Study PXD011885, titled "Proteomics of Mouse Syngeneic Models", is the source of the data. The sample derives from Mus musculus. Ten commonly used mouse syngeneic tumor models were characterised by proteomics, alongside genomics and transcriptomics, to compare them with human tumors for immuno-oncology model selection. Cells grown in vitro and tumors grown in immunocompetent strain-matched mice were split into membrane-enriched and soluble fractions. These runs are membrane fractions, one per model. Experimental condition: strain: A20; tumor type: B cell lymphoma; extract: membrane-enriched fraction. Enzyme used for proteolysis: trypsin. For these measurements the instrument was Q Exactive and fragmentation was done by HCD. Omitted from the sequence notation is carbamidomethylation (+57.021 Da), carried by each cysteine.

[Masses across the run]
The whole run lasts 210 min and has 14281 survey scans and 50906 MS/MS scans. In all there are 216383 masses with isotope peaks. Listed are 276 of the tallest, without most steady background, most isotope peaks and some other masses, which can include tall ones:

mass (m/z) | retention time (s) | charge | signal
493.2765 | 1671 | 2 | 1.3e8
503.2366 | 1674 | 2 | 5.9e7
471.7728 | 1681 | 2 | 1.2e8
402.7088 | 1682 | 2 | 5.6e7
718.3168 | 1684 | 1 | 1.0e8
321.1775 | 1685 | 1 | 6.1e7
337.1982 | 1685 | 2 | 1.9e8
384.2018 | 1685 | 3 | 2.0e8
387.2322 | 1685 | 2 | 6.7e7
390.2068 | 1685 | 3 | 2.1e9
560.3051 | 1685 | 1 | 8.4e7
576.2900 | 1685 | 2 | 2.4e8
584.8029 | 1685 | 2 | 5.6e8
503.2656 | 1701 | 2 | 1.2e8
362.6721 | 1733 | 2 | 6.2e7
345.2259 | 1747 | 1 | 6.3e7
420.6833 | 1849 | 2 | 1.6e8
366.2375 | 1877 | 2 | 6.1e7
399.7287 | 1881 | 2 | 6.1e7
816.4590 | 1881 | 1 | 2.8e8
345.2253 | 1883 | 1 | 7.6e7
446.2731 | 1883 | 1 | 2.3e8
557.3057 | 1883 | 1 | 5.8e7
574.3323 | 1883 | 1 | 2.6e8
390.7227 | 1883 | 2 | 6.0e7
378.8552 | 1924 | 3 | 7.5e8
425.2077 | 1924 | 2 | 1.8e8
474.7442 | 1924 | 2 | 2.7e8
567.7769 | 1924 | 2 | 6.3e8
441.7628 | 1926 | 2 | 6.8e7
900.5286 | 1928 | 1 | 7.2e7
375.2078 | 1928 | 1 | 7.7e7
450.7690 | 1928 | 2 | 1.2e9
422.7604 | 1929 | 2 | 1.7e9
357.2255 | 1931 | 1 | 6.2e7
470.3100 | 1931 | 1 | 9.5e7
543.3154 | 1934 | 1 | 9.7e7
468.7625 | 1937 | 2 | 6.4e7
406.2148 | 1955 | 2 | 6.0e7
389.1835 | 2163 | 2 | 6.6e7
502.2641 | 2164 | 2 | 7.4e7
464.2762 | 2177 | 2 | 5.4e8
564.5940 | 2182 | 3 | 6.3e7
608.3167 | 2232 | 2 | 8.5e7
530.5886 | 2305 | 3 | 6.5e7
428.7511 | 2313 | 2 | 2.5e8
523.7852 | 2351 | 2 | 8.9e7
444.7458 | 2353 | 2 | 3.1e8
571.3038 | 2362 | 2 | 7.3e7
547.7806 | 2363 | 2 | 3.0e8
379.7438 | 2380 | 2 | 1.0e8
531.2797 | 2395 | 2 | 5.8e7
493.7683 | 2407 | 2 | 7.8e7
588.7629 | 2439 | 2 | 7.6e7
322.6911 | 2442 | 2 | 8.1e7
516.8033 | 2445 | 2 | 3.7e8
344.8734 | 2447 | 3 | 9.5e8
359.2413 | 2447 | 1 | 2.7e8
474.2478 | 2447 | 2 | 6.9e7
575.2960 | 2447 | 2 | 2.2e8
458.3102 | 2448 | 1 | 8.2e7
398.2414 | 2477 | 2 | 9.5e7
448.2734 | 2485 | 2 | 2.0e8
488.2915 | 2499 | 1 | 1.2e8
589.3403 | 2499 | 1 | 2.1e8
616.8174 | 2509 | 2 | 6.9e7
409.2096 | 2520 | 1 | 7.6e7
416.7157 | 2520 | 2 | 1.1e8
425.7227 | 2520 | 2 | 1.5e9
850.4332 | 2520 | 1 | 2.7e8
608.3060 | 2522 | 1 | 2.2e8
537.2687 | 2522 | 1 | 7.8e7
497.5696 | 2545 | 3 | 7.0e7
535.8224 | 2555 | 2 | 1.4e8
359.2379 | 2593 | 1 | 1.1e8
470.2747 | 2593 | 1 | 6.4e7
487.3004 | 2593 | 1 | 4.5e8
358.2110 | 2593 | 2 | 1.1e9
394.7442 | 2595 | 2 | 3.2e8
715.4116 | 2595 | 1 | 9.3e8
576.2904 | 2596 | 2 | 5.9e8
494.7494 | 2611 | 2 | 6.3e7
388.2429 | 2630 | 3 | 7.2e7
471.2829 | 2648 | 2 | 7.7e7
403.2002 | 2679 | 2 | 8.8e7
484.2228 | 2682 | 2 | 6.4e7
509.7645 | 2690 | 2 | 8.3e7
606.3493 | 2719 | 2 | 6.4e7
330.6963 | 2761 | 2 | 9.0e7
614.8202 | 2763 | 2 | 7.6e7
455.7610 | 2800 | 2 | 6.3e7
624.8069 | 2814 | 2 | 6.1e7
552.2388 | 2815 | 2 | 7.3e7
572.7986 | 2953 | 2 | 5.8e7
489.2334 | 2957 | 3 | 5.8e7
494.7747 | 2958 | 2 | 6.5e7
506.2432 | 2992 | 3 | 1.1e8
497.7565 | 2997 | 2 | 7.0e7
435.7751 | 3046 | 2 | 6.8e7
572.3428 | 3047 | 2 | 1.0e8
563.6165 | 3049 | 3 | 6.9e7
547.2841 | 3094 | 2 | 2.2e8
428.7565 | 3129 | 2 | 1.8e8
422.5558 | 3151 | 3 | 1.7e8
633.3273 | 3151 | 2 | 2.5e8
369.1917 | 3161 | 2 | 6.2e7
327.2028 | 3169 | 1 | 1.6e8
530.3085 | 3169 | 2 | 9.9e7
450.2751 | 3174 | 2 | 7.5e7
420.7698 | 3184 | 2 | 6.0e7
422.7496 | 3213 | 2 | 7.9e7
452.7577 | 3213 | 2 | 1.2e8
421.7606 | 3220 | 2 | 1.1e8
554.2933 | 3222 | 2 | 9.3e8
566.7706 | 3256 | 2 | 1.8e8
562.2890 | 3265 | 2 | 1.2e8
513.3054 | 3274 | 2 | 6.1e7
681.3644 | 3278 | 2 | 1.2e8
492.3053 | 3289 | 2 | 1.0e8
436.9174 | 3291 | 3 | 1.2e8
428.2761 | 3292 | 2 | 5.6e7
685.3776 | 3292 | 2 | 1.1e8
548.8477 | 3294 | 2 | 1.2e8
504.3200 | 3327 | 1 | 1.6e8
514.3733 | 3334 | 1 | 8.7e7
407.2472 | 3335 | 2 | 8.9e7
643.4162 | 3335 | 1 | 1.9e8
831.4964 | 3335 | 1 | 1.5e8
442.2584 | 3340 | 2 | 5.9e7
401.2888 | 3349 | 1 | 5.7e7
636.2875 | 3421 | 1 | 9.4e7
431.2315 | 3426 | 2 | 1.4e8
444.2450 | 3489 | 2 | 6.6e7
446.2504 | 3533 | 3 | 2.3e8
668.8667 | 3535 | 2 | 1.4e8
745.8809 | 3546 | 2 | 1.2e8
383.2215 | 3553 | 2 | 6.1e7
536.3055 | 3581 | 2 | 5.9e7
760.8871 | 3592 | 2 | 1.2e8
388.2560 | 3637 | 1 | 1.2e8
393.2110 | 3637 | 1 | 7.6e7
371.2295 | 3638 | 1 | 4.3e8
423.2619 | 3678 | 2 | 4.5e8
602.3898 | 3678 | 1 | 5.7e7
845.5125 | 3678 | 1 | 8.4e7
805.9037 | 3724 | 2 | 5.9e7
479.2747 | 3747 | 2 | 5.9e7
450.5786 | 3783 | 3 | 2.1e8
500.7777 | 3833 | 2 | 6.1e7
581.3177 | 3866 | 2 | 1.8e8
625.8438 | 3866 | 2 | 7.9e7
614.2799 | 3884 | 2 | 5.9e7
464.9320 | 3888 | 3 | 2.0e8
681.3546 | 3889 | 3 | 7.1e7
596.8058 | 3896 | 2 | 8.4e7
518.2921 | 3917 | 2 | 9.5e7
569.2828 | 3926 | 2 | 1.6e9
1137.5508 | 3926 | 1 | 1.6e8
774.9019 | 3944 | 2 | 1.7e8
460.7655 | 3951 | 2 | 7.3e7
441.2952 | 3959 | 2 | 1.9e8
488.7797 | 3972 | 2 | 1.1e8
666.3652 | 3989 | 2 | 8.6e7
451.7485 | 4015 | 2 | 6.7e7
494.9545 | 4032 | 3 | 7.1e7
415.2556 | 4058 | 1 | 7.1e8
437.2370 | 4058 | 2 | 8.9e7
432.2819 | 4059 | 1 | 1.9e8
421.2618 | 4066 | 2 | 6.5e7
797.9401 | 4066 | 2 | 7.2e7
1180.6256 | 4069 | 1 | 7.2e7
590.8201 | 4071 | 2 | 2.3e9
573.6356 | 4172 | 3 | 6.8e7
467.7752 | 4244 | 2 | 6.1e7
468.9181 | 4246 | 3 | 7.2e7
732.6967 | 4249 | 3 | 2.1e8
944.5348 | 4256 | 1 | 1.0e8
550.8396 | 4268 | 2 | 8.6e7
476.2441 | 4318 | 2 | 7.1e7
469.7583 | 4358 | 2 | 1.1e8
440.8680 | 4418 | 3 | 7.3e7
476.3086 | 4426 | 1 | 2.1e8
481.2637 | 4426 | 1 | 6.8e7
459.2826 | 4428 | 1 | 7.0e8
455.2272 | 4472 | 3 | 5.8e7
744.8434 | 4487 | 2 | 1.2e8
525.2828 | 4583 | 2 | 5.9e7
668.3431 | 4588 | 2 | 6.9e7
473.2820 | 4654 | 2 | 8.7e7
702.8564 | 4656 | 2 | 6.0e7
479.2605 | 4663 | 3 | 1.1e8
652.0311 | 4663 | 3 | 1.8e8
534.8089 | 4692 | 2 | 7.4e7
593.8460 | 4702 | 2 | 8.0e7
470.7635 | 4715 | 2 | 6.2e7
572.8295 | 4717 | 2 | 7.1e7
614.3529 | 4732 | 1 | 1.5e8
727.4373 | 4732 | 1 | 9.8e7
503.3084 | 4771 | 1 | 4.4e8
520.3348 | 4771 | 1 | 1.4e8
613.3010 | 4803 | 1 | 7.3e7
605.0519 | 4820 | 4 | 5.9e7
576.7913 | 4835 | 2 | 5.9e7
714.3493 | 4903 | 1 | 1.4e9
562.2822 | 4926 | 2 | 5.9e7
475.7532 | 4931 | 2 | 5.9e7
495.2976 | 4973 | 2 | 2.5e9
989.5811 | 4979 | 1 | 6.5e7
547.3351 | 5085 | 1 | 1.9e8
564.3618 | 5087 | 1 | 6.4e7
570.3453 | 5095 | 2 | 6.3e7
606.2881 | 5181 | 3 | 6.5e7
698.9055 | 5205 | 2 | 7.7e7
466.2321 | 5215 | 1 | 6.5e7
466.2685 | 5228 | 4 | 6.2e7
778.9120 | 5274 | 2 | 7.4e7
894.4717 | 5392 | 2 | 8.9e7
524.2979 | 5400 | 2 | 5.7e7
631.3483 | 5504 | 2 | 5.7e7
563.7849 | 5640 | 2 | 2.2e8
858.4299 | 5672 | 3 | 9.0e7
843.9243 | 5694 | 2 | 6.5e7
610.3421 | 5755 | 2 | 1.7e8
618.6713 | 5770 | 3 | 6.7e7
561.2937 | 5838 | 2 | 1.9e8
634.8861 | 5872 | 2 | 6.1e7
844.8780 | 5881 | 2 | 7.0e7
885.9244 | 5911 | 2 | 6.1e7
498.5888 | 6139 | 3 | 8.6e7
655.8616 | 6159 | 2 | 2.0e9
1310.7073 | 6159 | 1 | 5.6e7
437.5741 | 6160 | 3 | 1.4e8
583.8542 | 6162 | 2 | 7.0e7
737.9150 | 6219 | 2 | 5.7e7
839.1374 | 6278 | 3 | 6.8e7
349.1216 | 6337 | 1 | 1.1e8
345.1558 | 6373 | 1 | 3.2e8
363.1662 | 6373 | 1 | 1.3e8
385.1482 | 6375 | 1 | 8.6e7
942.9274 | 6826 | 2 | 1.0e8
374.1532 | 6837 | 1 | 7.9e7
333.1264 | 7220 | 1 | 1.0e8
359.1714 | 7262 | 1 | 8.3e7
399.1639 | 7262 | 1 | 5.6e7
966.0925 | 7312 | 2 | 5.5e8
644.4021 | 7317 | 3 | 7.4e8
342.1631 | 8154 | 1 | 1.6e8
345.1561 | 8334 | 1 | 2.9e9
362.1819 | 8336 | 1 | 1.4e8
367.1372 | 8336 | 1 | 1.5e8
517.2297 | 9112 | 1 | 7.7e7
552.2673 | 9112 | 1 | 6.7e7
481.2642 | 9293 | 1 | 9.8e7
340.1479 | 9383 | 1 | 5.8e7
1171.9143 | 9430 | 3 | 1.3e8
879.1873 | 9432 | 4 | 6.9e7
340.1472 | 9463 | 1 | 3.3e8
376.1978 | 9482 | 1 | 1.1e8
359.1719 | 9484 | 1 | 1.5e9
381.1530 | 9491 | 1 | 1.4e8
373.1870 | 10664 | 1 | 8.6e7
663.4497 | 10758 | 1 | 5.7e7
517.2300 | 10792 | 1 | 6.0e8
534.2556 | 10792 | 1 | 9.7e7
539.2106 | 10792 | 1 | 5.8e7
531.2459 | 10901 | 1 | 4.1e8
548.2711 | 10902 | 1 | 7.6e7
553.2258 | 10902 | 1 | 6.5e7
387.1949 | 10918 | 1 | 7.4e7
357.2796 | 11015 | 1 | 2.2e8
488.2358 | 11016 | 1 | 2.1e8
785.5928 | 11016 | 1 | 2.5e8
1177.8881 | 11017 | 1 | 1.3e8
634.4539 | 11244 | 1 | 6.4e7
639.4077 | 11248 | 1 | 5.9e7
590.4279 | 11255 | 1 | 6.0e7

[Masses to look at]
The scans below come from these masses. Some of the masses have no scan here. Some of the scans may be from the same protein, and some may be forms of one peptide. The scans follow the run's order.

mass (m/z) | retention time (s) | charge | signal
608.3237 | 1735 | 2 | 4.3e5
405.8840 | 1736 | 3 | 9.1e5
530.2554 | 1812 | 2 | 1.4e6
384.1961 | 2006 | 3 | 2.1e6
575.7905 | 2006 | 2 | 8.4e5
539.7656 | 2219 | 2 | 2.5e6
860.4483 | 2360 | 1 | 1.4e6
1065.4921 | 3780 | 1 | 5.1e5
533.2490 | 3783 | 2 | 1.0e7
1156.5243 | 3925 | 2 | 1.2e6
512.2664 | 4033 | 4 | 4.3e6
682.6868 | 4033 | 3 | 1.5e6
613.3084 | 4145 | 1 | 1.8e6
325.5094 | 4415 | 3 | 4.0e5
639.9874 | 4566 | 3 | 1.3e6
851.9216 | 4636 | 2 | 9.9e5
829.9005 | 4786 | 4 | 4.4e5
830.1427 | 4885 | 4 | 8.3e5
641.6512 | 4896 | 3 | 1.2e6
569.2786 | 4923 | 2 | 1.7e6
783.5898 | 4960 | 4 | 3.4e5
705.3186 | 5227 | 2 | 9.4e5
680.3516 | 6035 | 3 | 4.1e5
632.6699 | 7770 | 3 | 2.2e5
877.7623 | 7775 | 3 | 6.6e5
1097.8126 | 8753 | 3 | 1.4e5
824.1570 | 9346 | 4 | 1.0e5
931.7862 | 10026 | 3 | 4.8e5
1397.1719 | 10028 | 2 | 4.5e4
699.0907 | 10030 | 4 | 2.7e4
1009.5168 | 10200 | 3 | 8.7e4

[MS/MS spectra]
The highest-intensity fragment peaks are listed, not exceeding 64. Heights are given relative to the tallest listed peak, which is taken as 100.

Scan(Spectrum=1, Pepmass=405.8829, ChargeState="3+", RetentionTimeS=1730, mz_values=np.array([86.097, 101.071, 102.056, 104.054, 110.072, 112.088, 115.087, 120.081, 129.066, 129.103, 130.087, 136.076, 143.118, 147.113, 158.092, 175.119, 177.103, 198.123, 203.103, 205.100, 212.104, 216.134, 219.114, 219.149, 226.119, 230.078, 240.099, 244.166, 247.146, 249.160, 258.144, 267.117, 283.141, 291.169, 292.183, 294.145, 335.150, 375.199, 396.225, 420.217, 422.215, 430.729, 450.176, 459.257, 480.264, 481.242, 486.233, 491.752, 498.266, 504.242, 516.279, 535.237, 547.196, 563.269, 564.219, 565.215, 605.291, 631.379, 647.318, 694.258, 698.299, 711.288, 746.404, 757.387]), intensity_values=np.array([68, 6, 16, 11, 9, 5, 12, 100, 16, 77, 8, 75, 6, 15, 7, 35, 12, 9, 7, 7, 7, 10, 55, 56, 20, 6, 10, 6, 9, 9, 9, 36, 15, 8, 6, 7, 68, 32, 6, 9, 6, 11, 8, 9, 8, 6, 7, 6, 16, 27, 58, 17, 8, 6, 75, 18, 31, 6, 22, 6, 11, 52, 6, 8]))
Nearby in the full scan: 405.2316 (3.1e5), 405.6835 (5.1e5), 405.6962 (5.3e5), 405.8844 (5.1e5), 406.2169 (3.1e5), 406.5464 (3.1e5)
Proposed sequence: SKPQGLTEAER
Reliability: near certain
Fragment assignments: 175.119: y1, 375.199: y3, 504.242: y4, 605.291: y5, 216.134: b2, 498.266: b5, 158.092: y1-17, 486.233: y4-18, 294.145: y5-18(2+), 757.387: y7-18, 491.752: y9-18(2+), 198.123: b2-18, 481.242: b5-17, 283.141: int(PQG), 396.225: int(PQGL), 86.097: immonium L/I, 101.071: immonium Q, 102.056: immonium E, 112.088: immonium R-17

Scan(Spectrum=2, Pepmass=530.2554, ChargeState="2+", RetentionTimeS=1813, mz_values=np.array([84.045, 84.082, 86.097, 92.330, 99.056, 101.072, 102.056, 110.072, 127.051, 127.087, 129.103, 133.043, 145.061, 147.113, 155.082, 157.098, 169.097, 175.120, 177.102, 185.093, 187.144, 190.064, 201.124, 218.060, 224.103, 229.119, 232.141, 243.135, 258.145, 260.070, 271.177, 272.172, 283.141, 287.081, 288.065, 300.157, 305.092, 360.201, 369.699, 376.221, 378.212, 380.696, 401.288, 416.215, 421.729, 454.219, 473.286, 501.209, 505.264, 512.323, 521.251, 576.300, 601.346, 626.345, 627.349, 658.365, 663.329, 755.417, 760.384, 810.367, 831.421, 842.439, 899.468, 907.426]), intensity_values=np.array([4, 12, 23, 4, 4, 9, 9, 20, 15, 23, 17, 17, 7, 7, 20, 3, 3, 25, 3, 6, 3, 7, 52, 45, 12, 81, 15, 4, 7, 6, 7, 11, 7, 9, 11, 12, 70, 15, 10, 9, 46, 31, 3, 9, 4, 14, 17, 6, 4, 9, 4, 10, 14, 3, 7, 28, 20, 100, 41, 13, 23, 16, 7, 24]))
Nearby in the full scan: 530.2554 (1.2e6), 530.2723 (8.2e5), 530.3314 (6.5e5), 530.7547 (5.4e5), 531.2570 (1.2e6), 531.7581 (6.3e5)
Proposed sequence: CGSPGQLQGR
Reliability: near certain
Fragment assignments: 175.120: y1, 232.141: y2, 360.201: y3, 473.286: y4, 601.346: y5, 658.365: y6, 755.417: y7, 378.212: y7(2+), 421.729: y8(2+), 899.468: y9, 218.060: b2, 305.092: b3, 369.699: y7-17(2+), 287.081: b3-18, 133.043: a1, 190.064: a2, 521.251: precursor-18(2+), 127.051: int(GS-18), 127.087: int(PG-28), 145.061: int(GS), 155.082: int(PG), 157.098: int(SP-28), 185.093: int(SP), 283.141: int(PGQ), 84.045: immonium Q-17, 86.097: immonium L/I, 101.072: immonium Q

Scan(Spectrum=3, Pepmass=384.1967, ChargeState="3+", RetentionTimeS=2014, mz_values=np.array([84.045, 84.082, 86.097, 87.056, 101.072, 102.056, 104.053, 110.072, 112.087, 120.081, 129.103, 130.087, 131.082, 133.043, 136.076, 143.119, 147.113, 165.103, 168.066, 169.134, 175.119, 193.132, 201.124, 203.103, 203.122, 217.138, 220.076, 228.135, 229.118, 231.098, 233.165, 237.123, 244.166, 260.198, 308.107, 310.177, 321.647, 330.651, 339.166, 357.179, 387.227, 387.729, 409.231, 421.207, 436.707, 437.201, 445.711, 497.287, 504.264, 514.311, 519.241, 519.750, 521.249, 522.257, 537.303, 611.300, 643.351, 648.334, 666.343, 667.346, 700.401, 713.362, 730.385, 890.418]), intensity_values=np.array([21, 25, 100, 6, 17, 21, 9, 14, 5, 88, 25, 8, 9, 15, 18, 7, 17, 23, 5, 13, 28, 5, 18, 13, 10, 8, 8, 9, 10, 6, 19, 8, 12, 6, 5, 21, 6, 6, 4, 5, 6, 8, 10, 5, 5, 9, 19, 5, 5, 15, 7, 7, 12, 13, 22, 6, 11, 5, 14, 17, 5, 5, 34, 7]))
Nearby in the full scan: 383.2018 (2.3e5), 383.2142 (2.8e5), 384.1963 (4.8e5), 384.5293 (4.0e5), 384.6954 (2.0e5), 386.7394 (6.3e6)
Proposed sequence: LFCSENRPK
Reliability: near certain
Fragment assignments: 147.113: y1, 244.166: y2, 514.311: y4, 643.351: y5, 730.385: y6, 890.418: y7, 445.711: y7(2+), 519.241: y8(2+), 129.103: y1-18, 130.087: y1-17, 497.287: y4-17, 713.362: y6-17, 357.179: y6-17(2+), 436.707: y7-18(2+), 437.201: y7-17(2+), 233.165: a2, 308.107: int(FC), 84.045: immonium E-18, 84.082: immonium K-17, 86.097: immonium L/I, 87.056: immonium N, 102.056: immonium E, 112.087: immonium R-17, 120.081: immonium F, 133.043: immonium C(cam)

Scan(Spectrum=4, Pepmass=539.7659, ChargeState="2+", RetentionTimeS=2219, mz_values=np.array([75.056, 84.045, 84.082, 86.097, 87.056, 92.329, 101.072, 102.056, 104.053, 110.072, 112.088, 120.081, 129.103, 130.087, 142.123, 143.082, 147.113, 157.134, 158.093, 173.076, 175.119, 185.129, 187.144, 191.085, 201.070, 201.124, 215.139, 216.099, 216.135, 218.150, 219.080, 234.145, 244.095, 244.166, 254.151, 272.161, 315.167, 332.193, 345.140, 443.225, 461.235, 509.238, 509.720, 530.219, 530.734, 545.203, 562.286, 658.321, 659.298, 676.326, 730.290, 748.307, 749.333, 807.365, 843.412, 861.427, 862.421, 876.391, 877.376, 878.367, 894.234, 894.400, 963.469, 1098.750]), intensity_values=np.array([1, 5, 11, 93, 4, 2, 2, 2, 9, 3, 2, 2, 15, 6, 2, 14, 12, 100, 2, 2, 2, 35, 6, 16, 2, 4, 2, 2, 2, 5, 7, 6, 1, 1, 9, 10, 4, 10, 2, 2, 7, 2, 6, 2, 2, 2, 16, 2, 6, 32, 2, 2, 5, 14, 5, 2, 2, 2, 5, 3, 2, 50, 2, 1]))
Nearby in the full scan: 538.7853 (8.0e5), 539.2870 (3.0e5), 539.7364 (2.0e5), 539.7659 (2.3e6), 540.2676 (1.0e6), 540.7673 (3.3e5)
Proposed sequence: ALSMNTENAK
Reliability: near certain
Fragment assignments: 147.113: y1, 218.150: y2, 332.193: y3, 461.235: y4, 562.286: y5, 676.326: y6, 807.365: y7, 894.400: y8, 185.129: b2, 272.161: b3, 129.103: y1-18, 130.087: y1-17, 201.124: y2-17, 315.167: y3-17, 443.225: y4-18, 658.321: y6-18, 659.298: y6-17, 876.391: y8-18, 877.376: y8-17, 254.151: b3-18, 157.134: a2, 244.166: a3, 191.085: int(SM-28), 201.070: int(SM-18), 216.099: int(NT), 219.080: int(SM), 244.095: int(EN), 345.140: int(NTE), 84.045: immonium E-18, 84.082: immonium K-17, 86.097: immonium L/I, 87.056: immonium N, 102.056: immonium E, 104.053: immonium M

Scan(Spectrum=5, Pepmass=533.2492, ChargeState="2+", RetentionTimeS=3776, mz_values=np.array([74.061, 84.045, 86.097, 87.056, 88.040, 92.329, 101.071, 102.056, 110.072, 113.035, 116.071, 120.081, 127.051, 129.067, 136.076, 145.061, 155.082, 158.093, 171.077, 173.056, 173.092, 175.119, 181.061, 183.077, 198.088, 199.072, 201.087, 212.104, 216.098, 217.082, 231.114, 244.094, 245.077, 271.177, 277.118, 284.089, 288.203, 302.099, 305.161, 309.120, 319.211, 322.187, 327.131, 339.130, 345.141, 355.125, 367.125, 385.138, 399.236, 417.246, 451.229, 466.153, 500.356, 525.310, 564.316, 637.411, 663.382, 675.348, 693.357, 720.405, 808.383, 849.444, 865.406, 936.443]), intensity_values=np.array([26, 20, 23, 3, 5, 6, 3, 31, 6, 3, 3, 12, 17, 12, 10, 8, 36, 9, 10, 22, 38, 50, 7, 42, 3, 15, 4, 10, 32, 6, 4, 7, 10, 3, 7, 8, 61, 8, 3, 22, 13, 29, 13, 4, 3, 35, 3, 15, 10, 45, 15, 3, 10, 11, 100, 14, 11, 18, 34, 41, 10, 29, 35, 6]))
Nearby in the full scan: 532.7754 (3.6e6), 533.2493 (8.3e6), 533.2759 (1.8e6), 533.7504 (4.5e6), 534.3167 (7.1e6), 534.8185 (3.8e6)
Proposed sequence: EAGDEFELR
Reliability: near certain
Fragment assignments: 175.119: y1, 288.203: y2, 417.246: y3, 564.316: y4, 693.357: y5, 808.383: y6, 865.406: y7, 936.443: y8, 201.087: b2, 158.093: y1-17, 271.177: y2-17, 399.236: y3-18, 675.348: y5-18, 183.077: b2-18, 355.125: b4-18, 102.056: a1, 173.092: a2, 101.071: int(AG-28), 129.067: int(AG), 145.061: int(GD-28), 173.056: int(GD), 217.082: int(DE-28), 244.094: int(AGD), 245.077: int(DE), 277.118: int(EF), 284.089: int(GDE-18), 302.099: int(GDE), 84.045: immonium E-18, 86.097: immonium L/I, 88.040: immonium D, 120.081: immonium F
Looks chimeric with: TNEGVIEFR/2 at m/z 532.77, with 216.098: b2, 322.187: y2, 345.141: b3, 451.229: y3, 663.382: y5, 720.405: y6, 849.444: y7

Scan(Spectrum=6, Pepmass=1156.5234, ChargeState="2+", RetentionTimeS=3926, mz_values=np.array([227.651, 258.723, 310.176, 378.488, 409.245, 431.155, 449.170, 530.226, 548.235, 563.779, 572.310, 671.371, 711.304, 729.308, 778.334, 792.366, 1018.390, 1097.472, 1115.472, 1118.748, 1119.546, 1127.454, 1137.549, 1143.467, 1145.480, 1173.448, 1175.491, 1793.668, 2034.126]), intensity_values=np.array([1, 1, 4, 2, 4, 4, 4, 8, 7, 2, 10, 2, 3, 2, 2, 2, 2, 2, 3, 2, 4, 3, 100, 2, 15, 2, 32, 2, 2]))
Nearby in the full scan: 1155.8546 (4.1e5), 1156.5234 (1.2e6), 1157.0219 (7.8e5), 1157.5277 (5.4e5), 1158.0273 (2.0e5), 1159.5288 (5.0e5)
Proposed sequence: SESDLSQPESDEEGYALSGRR
Reliability: toss-up
Fragment assignments: 1137.549: y10, 1175.491: b11, 1119.546: y10-18, 729.308: b7-18

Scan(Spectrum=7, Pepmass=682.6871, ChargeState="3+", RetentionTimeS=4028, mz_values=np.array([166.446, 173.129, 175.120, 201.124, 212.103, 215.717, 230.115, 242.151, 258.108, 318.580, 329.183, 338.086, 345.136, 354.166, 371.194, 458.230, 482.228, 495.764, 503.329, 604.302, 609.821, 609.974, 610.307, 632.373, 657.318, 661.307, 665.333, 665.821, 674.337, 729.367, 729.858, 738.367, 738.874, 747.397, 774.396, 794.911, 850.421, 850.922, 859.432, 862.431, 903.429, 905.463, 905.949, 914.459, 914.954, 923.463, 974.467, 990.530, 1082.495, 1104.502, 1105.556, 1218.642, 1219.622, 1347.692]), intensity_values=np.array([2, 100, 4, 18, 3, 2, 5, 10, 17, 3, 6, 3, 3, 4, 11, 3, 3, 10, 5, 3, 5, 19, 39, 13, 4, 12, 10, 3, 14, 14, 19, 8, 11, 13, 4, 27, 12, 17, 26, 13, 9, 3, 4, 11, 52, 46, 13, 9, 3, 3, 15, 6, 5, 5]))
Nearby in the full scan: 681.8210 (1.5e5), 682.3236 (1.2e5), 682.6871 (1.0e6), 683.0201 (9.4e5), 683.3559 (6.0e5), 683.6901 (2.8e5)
Proposed sequence: SIQEIQELDKDDESLRK
Reliability: near certain
Fragment assignments: 503.329: y4, 632.373: y5, 747.397: y6, 862.431: y7, 990.530: y8, 495.764: y8(2+), 1105.556: y9, 1218.642: y10, 609.821: y10(2+), 1347.692: y11, 674.337: y11(2+), 738.367: y12(2+), 794.911: y13(2+), 859.432: y14(2+), 923.463: y15(2+), 201.124: b2, 329.183: b3, 458.230: b4, 665.333: y11-18(2+), 665.821: y11-17(2+), 729.367: y12-18(2+), 729.858: y12-17(2+), 850.421: y14-18(2+), 850.922: y14-17(2+), 914.459: y15-18(2+), 914.954: y15-17(2+), 173.129: a2, 230.115: int(QE-28), 242.151: int(IQ), 258.108: int(QE), 371.194: int(IQE), 738.874: y12(2+) iso1

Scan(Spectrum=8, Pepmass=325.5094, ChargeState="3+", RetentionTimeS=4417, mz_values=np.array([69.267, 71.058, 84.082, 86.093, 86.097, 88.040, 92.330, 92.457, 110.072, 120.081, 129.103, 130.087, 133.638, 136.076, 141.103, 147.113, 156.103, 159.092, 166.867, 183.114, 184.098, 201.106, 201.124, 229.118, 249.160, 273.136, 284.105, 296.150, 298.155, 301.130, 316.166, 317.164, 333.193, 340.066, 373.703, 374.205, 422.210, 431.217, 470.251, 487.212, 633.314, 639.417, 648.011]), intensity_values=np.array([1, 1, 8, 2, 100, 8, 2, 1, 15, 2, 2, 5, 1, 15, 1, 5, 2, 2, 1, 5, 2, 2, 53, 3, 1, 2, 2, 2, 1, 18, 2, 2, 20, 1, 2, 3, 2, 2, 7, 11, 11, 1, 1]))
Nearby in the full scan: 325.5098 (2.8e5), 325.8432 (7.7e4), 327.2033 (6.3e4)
Proposed sequence: LDLYHWK
Reliability: near certain
Fragment assignments: 147.113: y1, 333.193: y2, 470.251: y3, 633.314: y4, 317.164: y4(2+), 373.703: y5(2+), 431.217: y6(2+), 229.118: b2, 129.103: y1-18, 130.087: y1-17, 316.166: y2-17, 422.210: y6-18(2+), 201.124: a2, 273.136: int(YH-28), 301.130: int(YH), 487.212: int(YHW), 84.082: immonium K-17, 86.097: immonium L/I, 88.040: immonium D, 110.072: immonium H, 136.076: immonium Y, 159.092: immonium W

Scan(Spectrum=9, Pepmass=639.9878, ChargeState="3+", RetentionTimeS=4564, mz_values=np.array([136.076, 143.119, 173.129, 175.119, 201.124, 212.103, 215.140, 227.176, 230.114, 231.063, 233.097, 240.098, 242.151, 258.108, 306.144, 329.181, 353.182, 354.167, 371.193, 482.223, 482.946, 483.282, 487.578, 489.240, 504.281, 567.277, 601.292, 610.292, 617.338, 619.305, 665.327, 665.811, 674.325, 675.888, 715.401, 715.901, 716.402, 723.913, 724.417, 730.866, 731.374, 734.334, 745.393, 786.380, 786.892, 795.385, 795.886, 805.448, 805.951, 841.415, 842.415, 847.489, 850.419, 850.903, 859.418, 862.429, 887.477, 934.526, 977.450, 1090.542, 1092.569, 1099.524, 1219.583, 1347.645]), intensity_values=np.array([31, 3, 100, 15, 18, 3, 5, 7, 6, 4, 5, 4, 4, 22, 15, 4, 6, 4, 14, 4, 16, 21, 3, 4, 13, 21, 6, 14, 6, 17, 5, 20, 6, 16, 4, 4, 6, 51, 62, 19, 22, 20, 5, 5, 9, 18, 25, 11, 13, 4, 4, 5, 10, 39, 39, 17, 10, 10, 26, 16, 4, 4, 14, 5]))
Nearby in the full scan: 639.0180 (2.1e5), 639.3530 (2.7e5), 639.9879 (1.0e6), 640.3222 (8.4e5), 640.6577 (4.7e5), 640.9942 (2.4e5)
Relative to scan 7, the neutral mass is about 128.10 Da lighter. Shared peaks include scan 7's b2 and b3. Shifted by that mass: that scan's y5 to 504.281 (y4 here), y6 to 619.305 (y5 here), y7 to 734.334 (y6 here), y8 to 862.429 (y7 here), y9 to 977.450 (y8 here).
Proposed sequence: SIQEIQELDKDDESLR
Reliability: near certain
Fragment assignments: 175.119: y1, 504.281: y4, 619.305: y5, 734.334: y6, 862.429: y7, 977.450: y8, 1090.542: y9, 1219.583: y10, 610.292: y10(2+), 1347.645: y11, 674.325: y11(2+), 730.866: y12(2+), 795.385: y13(2+), 859.418: y14(2+), 201.124: b2, 329.181: b3, 601.292: y5-18, 665.327: y11-18(2+), 665.811: y11-17(2+), 786.380: y13-18(2+), 850.419: y14-18(2+), 850.903: y14-17(2+), 173.129: a2, 230.114: int(QE-28), 231.063: int(DD), 240.098: int(QE-18), 242.151: int(IQ), 258.108: int(QE), 353.182: int(IQE-18), 371.193: int(IQE), 795.886: y13(2+) iso1

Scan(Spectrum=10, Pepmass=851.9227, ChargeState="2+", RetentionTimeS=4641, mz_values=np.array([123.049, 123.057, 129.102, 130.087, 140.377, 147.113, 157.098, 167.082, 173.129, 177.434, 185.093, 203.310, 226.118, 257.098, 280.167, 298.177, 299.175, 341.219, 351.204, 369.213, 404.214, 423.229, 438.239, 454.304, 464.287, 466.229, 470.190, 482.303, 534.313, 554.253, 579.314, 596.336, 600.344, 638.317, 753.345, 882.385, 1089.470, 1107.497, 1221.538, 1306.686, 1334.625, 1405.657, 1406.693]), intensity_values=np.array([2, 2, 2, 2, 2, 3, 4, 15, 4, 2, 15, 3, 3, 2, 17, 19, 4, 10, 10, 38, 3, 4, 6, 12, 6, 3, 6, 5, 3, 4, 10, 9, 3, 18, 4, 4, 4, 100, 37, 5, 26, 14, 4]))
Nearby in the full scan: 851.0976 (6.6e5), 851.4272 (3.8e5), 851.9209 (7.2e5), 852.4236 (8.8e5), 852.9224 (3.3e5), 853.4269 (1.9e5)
Proposed sequence: PSLALNPQEDSQFEK
Reliability: near certain
Fragment assignments: 147.113: y1, 423.229: y3, 638.317: y5, 753.345: y6, 882.385: y7, 1107.497: y9, 554.253: y9(2+), 1221.538: y10, 1334.625: y11, 1405.657: y12, 185.093: b2, 298.177: b3, 369.213: b4, 482.303: b5, 596.336: b6, 129.102: y1-18, 130.087: y1-17, 167.082: b2-18, 280.167: b3-18, 351.204: b4-18, 464.287: b5-18, 579.314: b6-17, 157.098: a2, 341.219: a4, 454.304: a5, 226.118: int(PQ), 470.190: int(PQED)

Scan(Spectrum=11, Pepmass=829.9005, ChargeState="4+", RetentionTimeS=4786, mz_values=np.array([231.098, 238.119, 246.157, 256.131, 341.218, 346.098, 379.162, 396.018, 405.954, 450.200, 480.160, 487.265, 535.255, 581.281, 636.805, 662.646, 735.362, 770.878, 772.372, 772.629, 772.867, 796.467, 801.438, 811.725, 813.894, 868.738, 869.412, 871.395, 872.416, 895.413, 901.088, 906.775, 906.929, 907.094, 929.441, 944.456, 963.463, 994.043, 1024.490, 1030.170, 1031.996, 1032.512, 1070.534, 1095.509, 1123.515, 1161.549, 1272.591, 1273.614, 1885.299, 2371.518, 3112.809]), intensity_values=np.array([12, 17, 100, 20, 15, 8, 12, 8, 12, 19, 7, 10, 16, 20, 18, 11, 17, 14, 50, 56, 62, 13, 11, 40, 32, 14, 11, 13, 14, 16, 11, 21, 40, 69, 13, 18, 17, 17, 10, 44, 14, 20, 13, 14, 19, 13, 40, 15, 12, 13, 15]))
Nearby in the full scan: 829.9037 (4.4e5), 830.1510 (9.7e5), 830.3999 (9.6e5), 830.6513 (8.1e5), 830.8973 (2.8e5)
Proposed sequence: ETPSAINGNPSWHLADSPAVNGATGHSSSLDAR
Reliability: very likely
Fragment assignments: 246.157: y2, 735.362: y7, 872.416: y8, 929.441: y9, 1272.591: y13, 636.805: y13(2+), 813.894: y17(2+), 871.395: y18(2+), 581.281: y18(3+), 906.929: y19(2+), 963.463: y20(2+), 1031.996: y21(2+), 811.725: y24(3+), 868.738: y26(3+), 906.775: y27(3+), 944.456: y28(3+), 772.372: y31(4+), 231.098: b2, 1024.490: b31(3+), 238.119: int(PSA-18), 256.131: int(PSA), 772.629: y31(4+) iso1

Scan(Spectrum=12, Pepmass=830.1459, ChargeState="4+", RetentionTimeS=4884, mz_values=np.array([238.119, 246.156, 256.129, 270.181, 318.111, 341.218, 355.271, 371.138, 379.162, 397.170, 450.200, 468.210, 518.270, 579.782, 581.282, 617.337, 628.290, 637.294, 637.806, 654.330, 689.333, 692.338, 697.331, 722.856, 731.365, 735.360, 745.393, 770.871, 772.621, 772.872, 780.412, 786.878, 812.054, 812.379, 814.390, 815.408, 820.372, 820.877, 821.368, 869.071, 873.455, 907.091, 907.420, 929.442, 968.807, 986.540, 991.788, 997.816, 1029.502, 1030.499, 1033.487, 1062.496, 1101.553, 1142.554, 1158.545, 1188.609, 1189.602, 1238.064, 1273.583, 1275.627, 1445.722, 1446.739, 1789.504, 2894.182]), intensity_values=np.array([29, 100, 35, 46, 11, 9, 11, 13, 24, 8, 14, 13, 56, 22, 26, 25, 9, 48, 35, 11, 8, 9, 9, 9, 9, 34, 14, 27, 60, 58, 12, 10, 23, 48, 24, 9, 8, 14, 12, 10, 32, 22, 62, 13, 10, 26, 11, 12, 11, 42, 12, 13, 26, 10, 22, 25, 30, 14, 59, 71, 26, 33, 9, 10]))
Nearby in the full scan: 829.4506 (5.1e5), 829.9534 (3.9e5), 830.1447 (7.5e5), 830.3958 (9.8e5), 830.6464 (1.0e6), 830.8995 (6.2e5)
Against scan 11, this peptide measures about 0.98 Da heavier. Shared peaks include that scan's y2, y7 and y9. Moved by the same mass, divided by the ion's charge: that scan's y13 to 1273.583, y13(2+) to 637.294, y17(2+) to 814.390, y19(2+) to 907.420, y24(3+) to 812.054.
Proposed sequence: ETPSAINGNPSWHLADSPAVN[Deamidated]GATGHSSSLDAR
Reliability: very likely
Fragment assignments: 246.156: y2, 735.360: y7, 929.442: y9, 1030.499: y10, 1158.545: y12, 579.782: y12(2+), 1273.583: y13, 637.294: y13(2+), 770.871: y16(2+), 814.390: y17(2+), 907.420: y19(2+), 812.054: y24(3+), 869.071: y26(3+), 907.091: y27(3+), 772.621: y31(4+), 628.290: y13-18(2+), 397.170: b4-18, 468.210: b5-18, 238.119: int(PSA-18), 256.129: int(PSA), 772.872: y31(4+) iso1

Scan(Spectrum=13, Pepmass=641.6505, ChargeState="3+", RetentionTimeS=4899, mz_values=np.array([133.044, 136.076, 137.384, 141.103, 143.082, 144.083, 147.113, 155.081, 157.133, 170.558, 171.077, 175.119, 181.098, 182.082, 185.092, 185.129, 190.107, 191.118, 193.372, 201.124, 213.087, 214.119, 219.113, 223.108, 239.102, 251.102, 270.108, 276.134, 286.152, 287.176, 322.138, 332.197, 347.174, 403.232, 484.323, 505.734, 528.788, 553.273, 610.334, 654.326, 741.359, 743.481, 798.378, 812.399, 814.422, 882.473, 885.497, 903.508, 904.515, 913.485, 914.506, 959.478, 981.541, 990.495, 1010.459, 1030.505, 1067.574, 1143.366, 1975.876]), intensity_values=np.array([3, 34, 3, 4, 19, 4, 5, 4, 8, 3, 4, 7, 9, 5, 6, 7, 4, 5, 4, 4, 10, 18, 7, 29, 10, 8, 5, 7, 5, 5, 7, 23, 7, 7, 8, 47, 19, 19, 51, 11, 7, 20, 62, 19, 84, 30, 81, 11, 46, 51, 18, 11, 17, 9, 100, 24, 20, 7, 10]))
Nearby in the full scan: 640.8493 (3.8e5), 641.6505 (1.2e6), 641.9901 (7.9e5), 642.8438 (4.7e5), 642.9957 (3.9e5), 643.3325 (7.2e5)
Proposed sequence: REPLNFGVPDGSTGFSSR
Reliability: near certain
Fragment assignments: 175.119: y1, 553.273: y5, 654.326: y6, 741.359: y7, 798.378: y8, 1010.459: y10, 505.734: y10(2+), 286.152: b2, 610.334: b5, 814.422: b7, 913.485: b8, 885.497: a8, 185.092: int(PD-28), 213.087: int(PD), 270.108: int(PDG)

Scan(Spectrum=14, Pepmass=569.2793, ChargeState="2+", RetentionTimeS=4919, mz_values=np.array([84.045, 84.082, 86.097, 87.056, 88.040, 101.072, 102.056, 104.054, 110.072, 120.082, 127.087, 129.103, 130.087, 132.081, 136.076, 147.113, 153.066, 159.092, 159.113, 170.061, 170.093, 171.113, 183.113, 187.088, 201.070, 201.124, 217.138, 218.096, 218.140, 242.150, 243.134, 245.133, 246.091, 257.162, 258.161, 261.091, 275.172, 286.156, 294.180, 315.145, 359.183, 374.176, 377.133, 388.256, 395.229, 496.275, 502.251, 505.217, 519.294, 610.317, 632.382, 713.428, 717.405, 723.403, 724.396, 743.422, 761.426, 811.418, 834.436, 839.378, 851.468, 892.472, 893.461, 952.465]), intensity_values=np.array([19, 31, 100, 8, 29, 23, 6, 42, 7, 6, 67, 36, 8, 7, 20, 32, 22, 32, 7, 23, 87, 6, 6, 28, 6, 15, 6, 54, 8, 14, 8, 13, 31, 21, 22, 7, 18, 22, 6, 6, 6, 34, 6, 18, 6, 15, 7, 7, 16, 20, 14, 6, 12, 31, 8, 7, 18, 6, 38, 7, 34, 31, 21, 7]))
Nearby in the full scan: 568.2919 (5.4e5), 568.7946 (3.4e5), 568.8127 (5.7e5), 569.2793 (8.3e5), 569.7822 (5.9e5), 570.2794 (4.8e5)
Proposed sequence: NMMEIMIQK
Reliability: near certain
Fragment assignments: 147.113: y1, 275.172: y2, 388.256: y3, 519.294: y4, 632.382: y5, 761.426: y6, 892.472: y7, 246.091: b2, 377.133: b3, 129.103: y1-18, 130.087: y1-17, 257.162: y2-18, 87.056: a1, 218.096: a2, 374.176: int(MEI), 505.217: int(MMEI), 84.045: immonium E-18, 84.082: immonium K-17, 86.097: immonium L/I, 101.072: immonium Q, 102.056: immonium E, 104.054: immonium M

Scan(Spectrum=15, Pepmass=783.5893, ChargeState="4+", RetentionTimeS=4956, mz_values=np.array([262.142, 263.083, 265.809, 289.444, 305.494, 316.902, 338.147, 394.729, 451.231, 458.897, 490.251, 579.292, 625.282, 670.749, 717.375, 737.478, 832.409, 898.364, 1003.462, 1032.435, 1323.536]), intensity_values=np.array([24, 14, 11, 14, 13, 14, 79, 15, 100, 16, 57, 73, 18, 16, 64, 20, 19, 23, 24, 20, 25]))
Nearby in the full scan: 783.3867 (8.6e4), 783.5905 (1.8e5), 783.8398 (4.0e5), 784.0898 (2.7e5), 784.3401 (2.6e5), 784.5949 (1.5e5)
Proposed sequence: MNHLEYEDQYKDDNFGEGNDGGILDDK
Reliability: very likely
Fragment assignments: 262.142: y2, 490.251: y4, 717.375: y7, 832.409: y8, 1003.462: y10, 625.282: b5, 1323.536: b10, 898.364: b14(2+)

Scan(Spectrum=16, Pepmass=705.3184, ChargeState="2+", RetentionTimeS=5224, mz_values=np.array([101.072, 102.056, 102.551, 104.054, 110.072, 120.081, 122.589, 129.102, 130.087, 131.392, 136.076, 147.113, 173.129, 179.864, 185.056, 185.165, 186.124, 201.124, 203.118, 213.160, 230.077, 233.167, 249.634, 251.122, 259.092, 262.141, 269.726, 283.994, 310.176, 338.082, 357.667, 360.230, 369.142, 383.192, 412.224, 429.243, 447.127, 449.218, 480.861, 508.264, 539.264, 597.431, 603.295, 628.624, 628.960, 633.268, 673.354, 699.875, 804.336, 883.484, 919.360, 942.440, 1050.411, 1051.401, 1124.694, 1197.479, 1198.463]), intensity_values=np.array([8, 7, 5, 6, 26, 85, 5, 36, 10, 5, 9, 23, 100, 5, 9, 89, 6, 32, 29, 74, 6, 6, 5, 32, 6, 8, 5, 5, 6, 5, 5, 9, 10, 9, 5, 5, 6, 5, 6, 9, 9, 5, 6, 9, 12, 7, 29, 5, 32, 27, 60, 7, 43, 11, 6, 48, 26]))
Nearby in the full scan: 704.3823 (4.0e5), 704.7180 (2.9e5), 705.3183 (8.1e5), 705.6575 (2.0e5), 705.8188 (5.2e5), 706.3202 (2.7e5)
Proposed sequence: VLFMDGNCYYK
Reliability: near certain
Fragment assignments: 147.113: y1, 310.176: y2, 633.268: y4, 804.336: y6, 919.360: y7, 1050.411: y8, 1197.479: y9, 213.160: b2, 360.230: b3, 129.102: y1-18, 130.087: y1-17, 185.165: a2, 447.127: int(DGNC), 104.054: immonium M, 120.081: immonium F, 136.076: immonium Y

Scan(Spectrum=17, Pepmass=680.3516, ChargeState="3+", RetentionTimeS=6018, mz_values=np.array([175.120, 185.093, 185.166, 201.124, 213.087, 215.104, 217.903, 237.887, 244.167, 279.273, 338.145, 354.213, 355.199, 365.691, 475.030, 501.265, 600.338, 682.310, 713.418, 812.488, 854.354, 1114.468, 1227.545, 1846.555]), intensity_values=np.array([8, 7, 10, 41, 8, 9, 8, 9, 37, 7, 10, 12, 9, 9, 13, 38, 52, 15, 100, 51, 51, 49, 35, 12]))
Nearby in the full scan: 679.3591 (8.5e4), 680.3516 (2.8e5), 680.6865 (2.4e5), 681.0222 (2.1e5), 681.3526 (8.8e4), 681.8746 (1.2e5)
Proposed sequence: DPAPETADGPYLVIVEQPK
Reliability: near certain
Fragment assignments: 244.167: y2, 501.265: y4, 600.338: y5, 713.418: y6, 812.488: y7, 213.087: b2, 682.310: b7, 854.354: b9, 1114.468: b11, 1227.545: b12, 354.213: y3-18, 355.199: y3-17, 185.093: a2

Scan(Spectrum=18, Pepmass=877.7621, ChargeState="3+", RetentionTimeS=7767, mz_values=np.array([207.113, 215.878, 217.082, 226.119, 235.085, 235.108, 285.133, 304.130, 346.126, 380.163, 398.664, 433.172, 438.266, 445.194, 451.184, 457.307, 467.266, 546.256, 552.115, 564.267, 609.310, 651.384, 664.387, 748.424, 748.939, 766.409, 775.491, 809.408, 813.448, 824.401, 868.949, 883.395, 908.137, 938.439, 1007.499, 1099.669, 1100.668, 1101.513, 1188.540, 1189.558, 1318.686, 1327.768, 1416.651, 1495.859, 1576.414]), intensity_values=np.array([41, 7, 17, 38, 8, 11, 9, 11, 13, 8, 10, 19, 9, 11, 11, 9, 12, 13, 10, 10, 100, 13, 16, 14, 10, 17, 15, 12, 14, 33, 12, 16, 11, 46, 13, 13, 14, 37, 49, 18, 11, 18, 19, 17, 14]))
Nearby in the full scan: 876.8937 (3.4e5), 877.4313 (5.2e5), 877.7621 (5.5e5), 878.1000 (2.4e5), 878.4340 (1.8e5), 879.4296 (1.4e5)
Proposed sequence: SFSELPQLQ[Deamidated]ALDLSYNSQPFSMK
Reliability: toss-up
Competing matches: SFSELPQ[Deamidated]LQALDLSYNSQPFSMK (toss-up); SFSELPQLQALDLSYNSQPFSMK at M+1 (long shot)
Either deamidation, or the instrument picked a heavier isotope.
Fragment assignments (top candidate): 609.310: y5, 824.401: y7, 938.439: y8, 1101.513: y9, 1188.540: y10, 1416.651: y12, 235.108: b2, 451.184: b4, 564.267: b5, 304.130: b3-18, 433.172: b4-18, 546.256: b5-18, 207.113: a2, 217.082: int(SE), 226.119: int(PQ)

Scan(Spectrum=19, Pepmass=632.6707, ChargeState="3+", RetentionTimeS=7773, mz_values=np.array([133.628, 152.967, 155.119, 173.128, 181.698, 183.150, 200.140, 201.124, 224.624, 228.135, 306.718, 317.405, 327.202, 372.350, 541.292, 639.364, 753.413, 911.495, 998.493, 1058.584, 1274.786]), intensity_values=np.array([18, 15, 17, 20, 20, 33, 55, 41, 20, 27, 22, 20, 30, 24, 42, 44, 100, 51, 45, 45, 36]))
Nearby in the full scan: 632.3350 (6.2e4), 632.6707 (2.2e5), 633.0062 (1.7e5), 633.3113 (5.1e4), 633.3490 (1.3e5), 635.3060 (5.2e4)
Proposed sequence: NLVSLQELNMNGIFFR at M+1
Reliability: very likely
Fragment assignments: 639.364: y5, 753.413: y6, 998.493: y8, 228.135: b2, 327.202: b3, 200.140: a2, 173.128: int(SL-28), 201.124: int(SL)

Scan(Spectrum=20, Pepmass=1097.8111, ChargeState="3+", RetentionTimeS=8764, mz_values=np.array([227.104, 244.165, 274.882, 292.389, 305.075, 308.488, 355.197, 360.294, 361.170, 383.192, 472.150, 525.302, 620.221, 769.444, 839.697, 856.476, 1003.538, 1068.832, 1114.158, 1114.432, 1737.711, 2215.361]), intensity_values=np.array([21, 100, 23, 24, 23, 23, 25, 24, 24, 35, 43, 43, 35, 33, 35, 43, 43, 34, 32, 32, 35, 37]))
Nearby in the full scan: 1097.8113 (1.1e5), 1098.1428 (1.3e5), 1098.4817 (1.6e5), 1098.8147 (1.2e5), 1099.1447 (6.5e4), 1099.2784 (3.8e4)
Proposed sequence: [Acetyl]-MDNCYDPGLDGIPEYDDFEFSPSIVEPK
Reliability: toss-up
Fragment assignments: 244.165: y2, 769.444: y7, 856.476: y8, 1003.538: y9, 355.197: y3-18, 383.192: int(DPGL), 620.221: int(PEYDD)

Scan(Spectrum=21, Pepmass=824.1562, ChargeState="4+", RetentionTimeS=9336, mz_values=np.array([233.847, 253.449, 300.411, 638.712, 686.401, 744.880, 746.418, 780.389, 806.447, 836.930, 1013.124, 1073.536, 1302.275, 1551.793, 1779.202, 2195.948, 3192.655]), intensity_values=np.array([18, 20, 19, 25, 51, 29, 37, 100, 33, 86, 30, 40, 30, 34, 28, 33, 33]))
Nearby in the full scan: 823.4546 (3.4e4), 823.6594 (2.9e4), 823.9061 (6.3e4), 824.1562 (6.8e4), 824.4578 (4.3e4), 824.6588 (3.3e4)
Proposed sequence: ASTLDEIADMVLDNMIASGQLDDSIRENVR at M+2
Reliability: toss-up
Fragment assignments: 744.880: y13(2+), 780.389: y14(2+), 836.930: y15(2+), 1073.536: y19(2+)

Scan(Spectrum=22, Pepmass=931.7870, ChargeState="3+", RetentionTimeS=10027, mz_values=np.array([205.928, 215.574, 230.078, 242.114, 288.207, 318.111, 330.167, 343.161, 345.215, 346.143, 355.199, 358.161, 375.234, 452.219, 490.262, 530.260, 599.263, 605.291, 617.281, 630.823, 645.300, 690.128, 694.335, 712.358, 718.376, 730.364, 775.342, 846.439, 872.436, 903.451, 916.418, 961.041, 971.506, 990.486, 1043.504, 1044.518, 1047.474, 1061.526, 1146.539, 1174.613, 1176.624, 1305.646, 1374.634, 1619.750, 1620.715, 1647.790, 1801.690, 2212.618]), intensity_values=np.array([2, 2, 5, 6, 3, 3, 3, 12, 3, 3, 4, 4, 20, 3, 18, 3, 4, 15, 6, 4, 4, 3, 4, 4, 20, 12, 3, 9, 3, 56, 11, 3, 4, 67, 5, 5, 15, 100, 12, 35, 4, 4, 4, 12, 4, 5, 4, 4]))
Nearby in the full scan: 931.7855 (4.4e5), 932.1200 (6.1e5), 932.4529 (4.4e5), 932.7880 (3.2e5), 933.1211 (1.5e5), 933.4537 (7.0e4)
Proposed sequence: ASTLDEIADMVLDNMIASGQLDDSIR
Reliability: near certain
Fragment assignments: 288.207: y2, 375.234: y3, 490.262: y4, 605.291: y5, 718.376: y6, 846.439: y7, 903.451: y8, 990.486: y9, 1061.526: y10, 1174.613: y11, 1305.646: y12, 1647.790: y15, 617.281: b6, 730.364: b7, 916.418: b9, 1047.474: b10, 1146.539: b11, 1374.634: b13, 1619.750: b15, 1043.504: y10-18, 242.114: b3-18, 355.199: b4-18, 599.263: b6-18, 712.358: b7-18, 230.078: int(DN), 318.111: int(ADM), 330.167: int(TLD), 343.161: int(LDN), 346.143: int(DMV), 358.161: int(LDE)

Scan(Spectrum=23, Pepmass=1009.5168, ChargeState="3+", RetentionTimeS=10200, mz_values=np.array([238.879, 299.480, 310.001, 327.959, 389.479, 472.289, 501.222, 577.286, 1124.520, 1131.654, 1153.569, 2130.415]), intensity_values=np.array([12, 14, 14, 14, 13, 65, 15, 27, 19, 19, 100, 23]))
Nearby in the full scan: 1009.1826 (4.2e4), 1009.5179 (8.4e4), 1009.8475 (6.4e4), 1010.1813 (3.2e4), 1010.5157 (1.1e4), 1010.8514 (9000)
Proposed sequence: NDLLSGIDEFLDQVTVLPPGEWDPSIR at M+1
Reliability: toss-up
Fragment assignments: 472.289: y4, 1153.569: y10, 577.286: y10(2+)

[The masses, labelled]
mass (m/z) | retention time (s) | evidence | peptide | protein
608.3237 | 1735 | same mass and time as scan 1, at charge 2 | SKPQGLTEAER | Nfkb2
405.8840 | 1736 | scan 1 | SKPQGLTEAER | Nfkb2
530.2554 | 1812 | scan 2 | CGSPGQLQGR | Tlr9
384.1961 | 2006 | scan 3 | LFCSENRPK | Hmgb2
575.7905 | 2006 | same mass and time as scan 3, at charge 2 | LFCSENRPK | Hmgb2
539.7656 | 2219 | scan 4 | ALSMNTENAK | Slc4a7
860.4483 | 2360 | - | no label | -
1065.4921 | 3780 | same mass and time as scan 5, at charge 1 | EAGDEFELR | Bcl2l1
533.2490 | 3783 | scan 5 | EAGDEFELR | Bcl2l1
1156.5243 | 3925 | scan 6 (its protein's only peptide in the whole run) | SESDLSQPESDEEGYALSGRR (uncertain) | Herc1, if the peptide is right (rests on one peptide)
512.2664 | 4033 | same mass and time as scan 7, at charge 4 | SIQEIQELDKDDESLRK | Arhgdia
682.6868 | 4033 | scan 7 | SIQEIQELDKDDESLRK | Arhgdia
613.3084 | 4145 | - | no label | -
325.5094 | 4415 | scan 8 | LDLYHWK | Tlr9
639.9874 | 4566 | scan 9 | SIQEIQELDKDDESLR | Arhgdia
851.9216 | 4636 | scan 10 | PSLALNPQEDSQFEK | Nifk
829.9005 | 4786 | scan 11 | ETPSAINGNPSWHLADSPAVNGATGHSSSLDAR | Bcl2l1
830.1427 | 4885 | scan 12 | ETPSAINGNPSWHLADSPAVN[Deamidated]GATGHSSSLDAR | Bcl2l1
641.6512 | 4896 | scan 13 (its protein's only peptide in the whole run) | REPLNFGVPDGSTGFSSR | Ebag9 (rests on one peptide)
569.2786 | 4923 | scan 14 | NMMEIMIQK | Nfkb2
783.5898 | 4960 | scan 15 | MNHLEYEDQYKDDNFGEGNDGGILDDK | Rad21
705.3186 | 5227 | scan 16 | VLFMDGNCYYK | Tlr9
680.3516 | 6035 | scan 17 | DPAPETADGPYLVIVEQPK | Nfkb2
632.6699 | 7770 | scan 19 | NLVSLQELNMNGIFFR at M+1 | Tlr9
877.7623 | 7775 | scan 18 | SFSELPQLQ[Deamidated]ALDLSYNSQPFSMK (uncertain) | Tlr9
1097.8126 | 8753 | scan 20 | [Acetyl]-MDNCYDPGLDGIPEYDDFEFSPSIVEPK (uncertain) | Nfkb2, if the peptide is right
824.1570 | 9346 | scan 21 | ASTLDEIADMVLDNMIASGQLDDSIRENVR at M+2 (uncertain) | Slc4a7, if the peptide is right
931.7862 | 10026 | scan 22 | ASTLDEIADMVLDNMIASGQLDDSIR | Slc4a7
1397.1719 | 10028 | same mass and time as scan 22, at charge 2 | ASTLDEIADMVLDNMIASGQLDDSIR | Slc4a7
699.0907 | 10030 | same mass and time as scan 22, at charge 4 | ASTLDEIADMVLDNMIASGQLDDSIR | Slc4a7
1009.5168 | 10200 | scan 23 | NDLLSGIDEFLDQVTVLPPGEWDPSIR at M+1 (uncertain) | Slc4a7, if the peptide is right

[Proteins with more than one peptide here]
- Scans 1, 14 and 17: 3 peptides of Nuclear factor NF-kappa-B p100 subunit (Nfkb2, Q9WTK5). These scans cover residues 29-47, 145-153 and 161-171 of its 899 residues. Scan 20 may belong here too.
- Scans 2, 8, 16, 18 and 19: 5 peptides of Toll-like receptor 9 (Tlr9, Q9EQU3). These scans cover residues 171-181, 362-377, 534-563 and 791-800 of its 1032 residues.
- Scans 4 and 22: 2 peptides of Sodium bicarbonate cotransporter 3 (Slc4a7, Q8BTY2). These scans cover residues 185-210 and 992-1001 of its 1034 residues. Scans 21 and 23 may belong here too.
- Scans 5, 11 and 12: 2 peptides of Bcl-2-like protein 1 (Bcl2l1, Q64373). These scans cover residues 46-78 and 92-100 of its 233 residues.
- Scans 7 and 9: 2 peptides of Rho GDP-dissociation inhibitor 1 (Arhgdia, Q99PT1). These scans cover residues 34-50 of its 204 residues.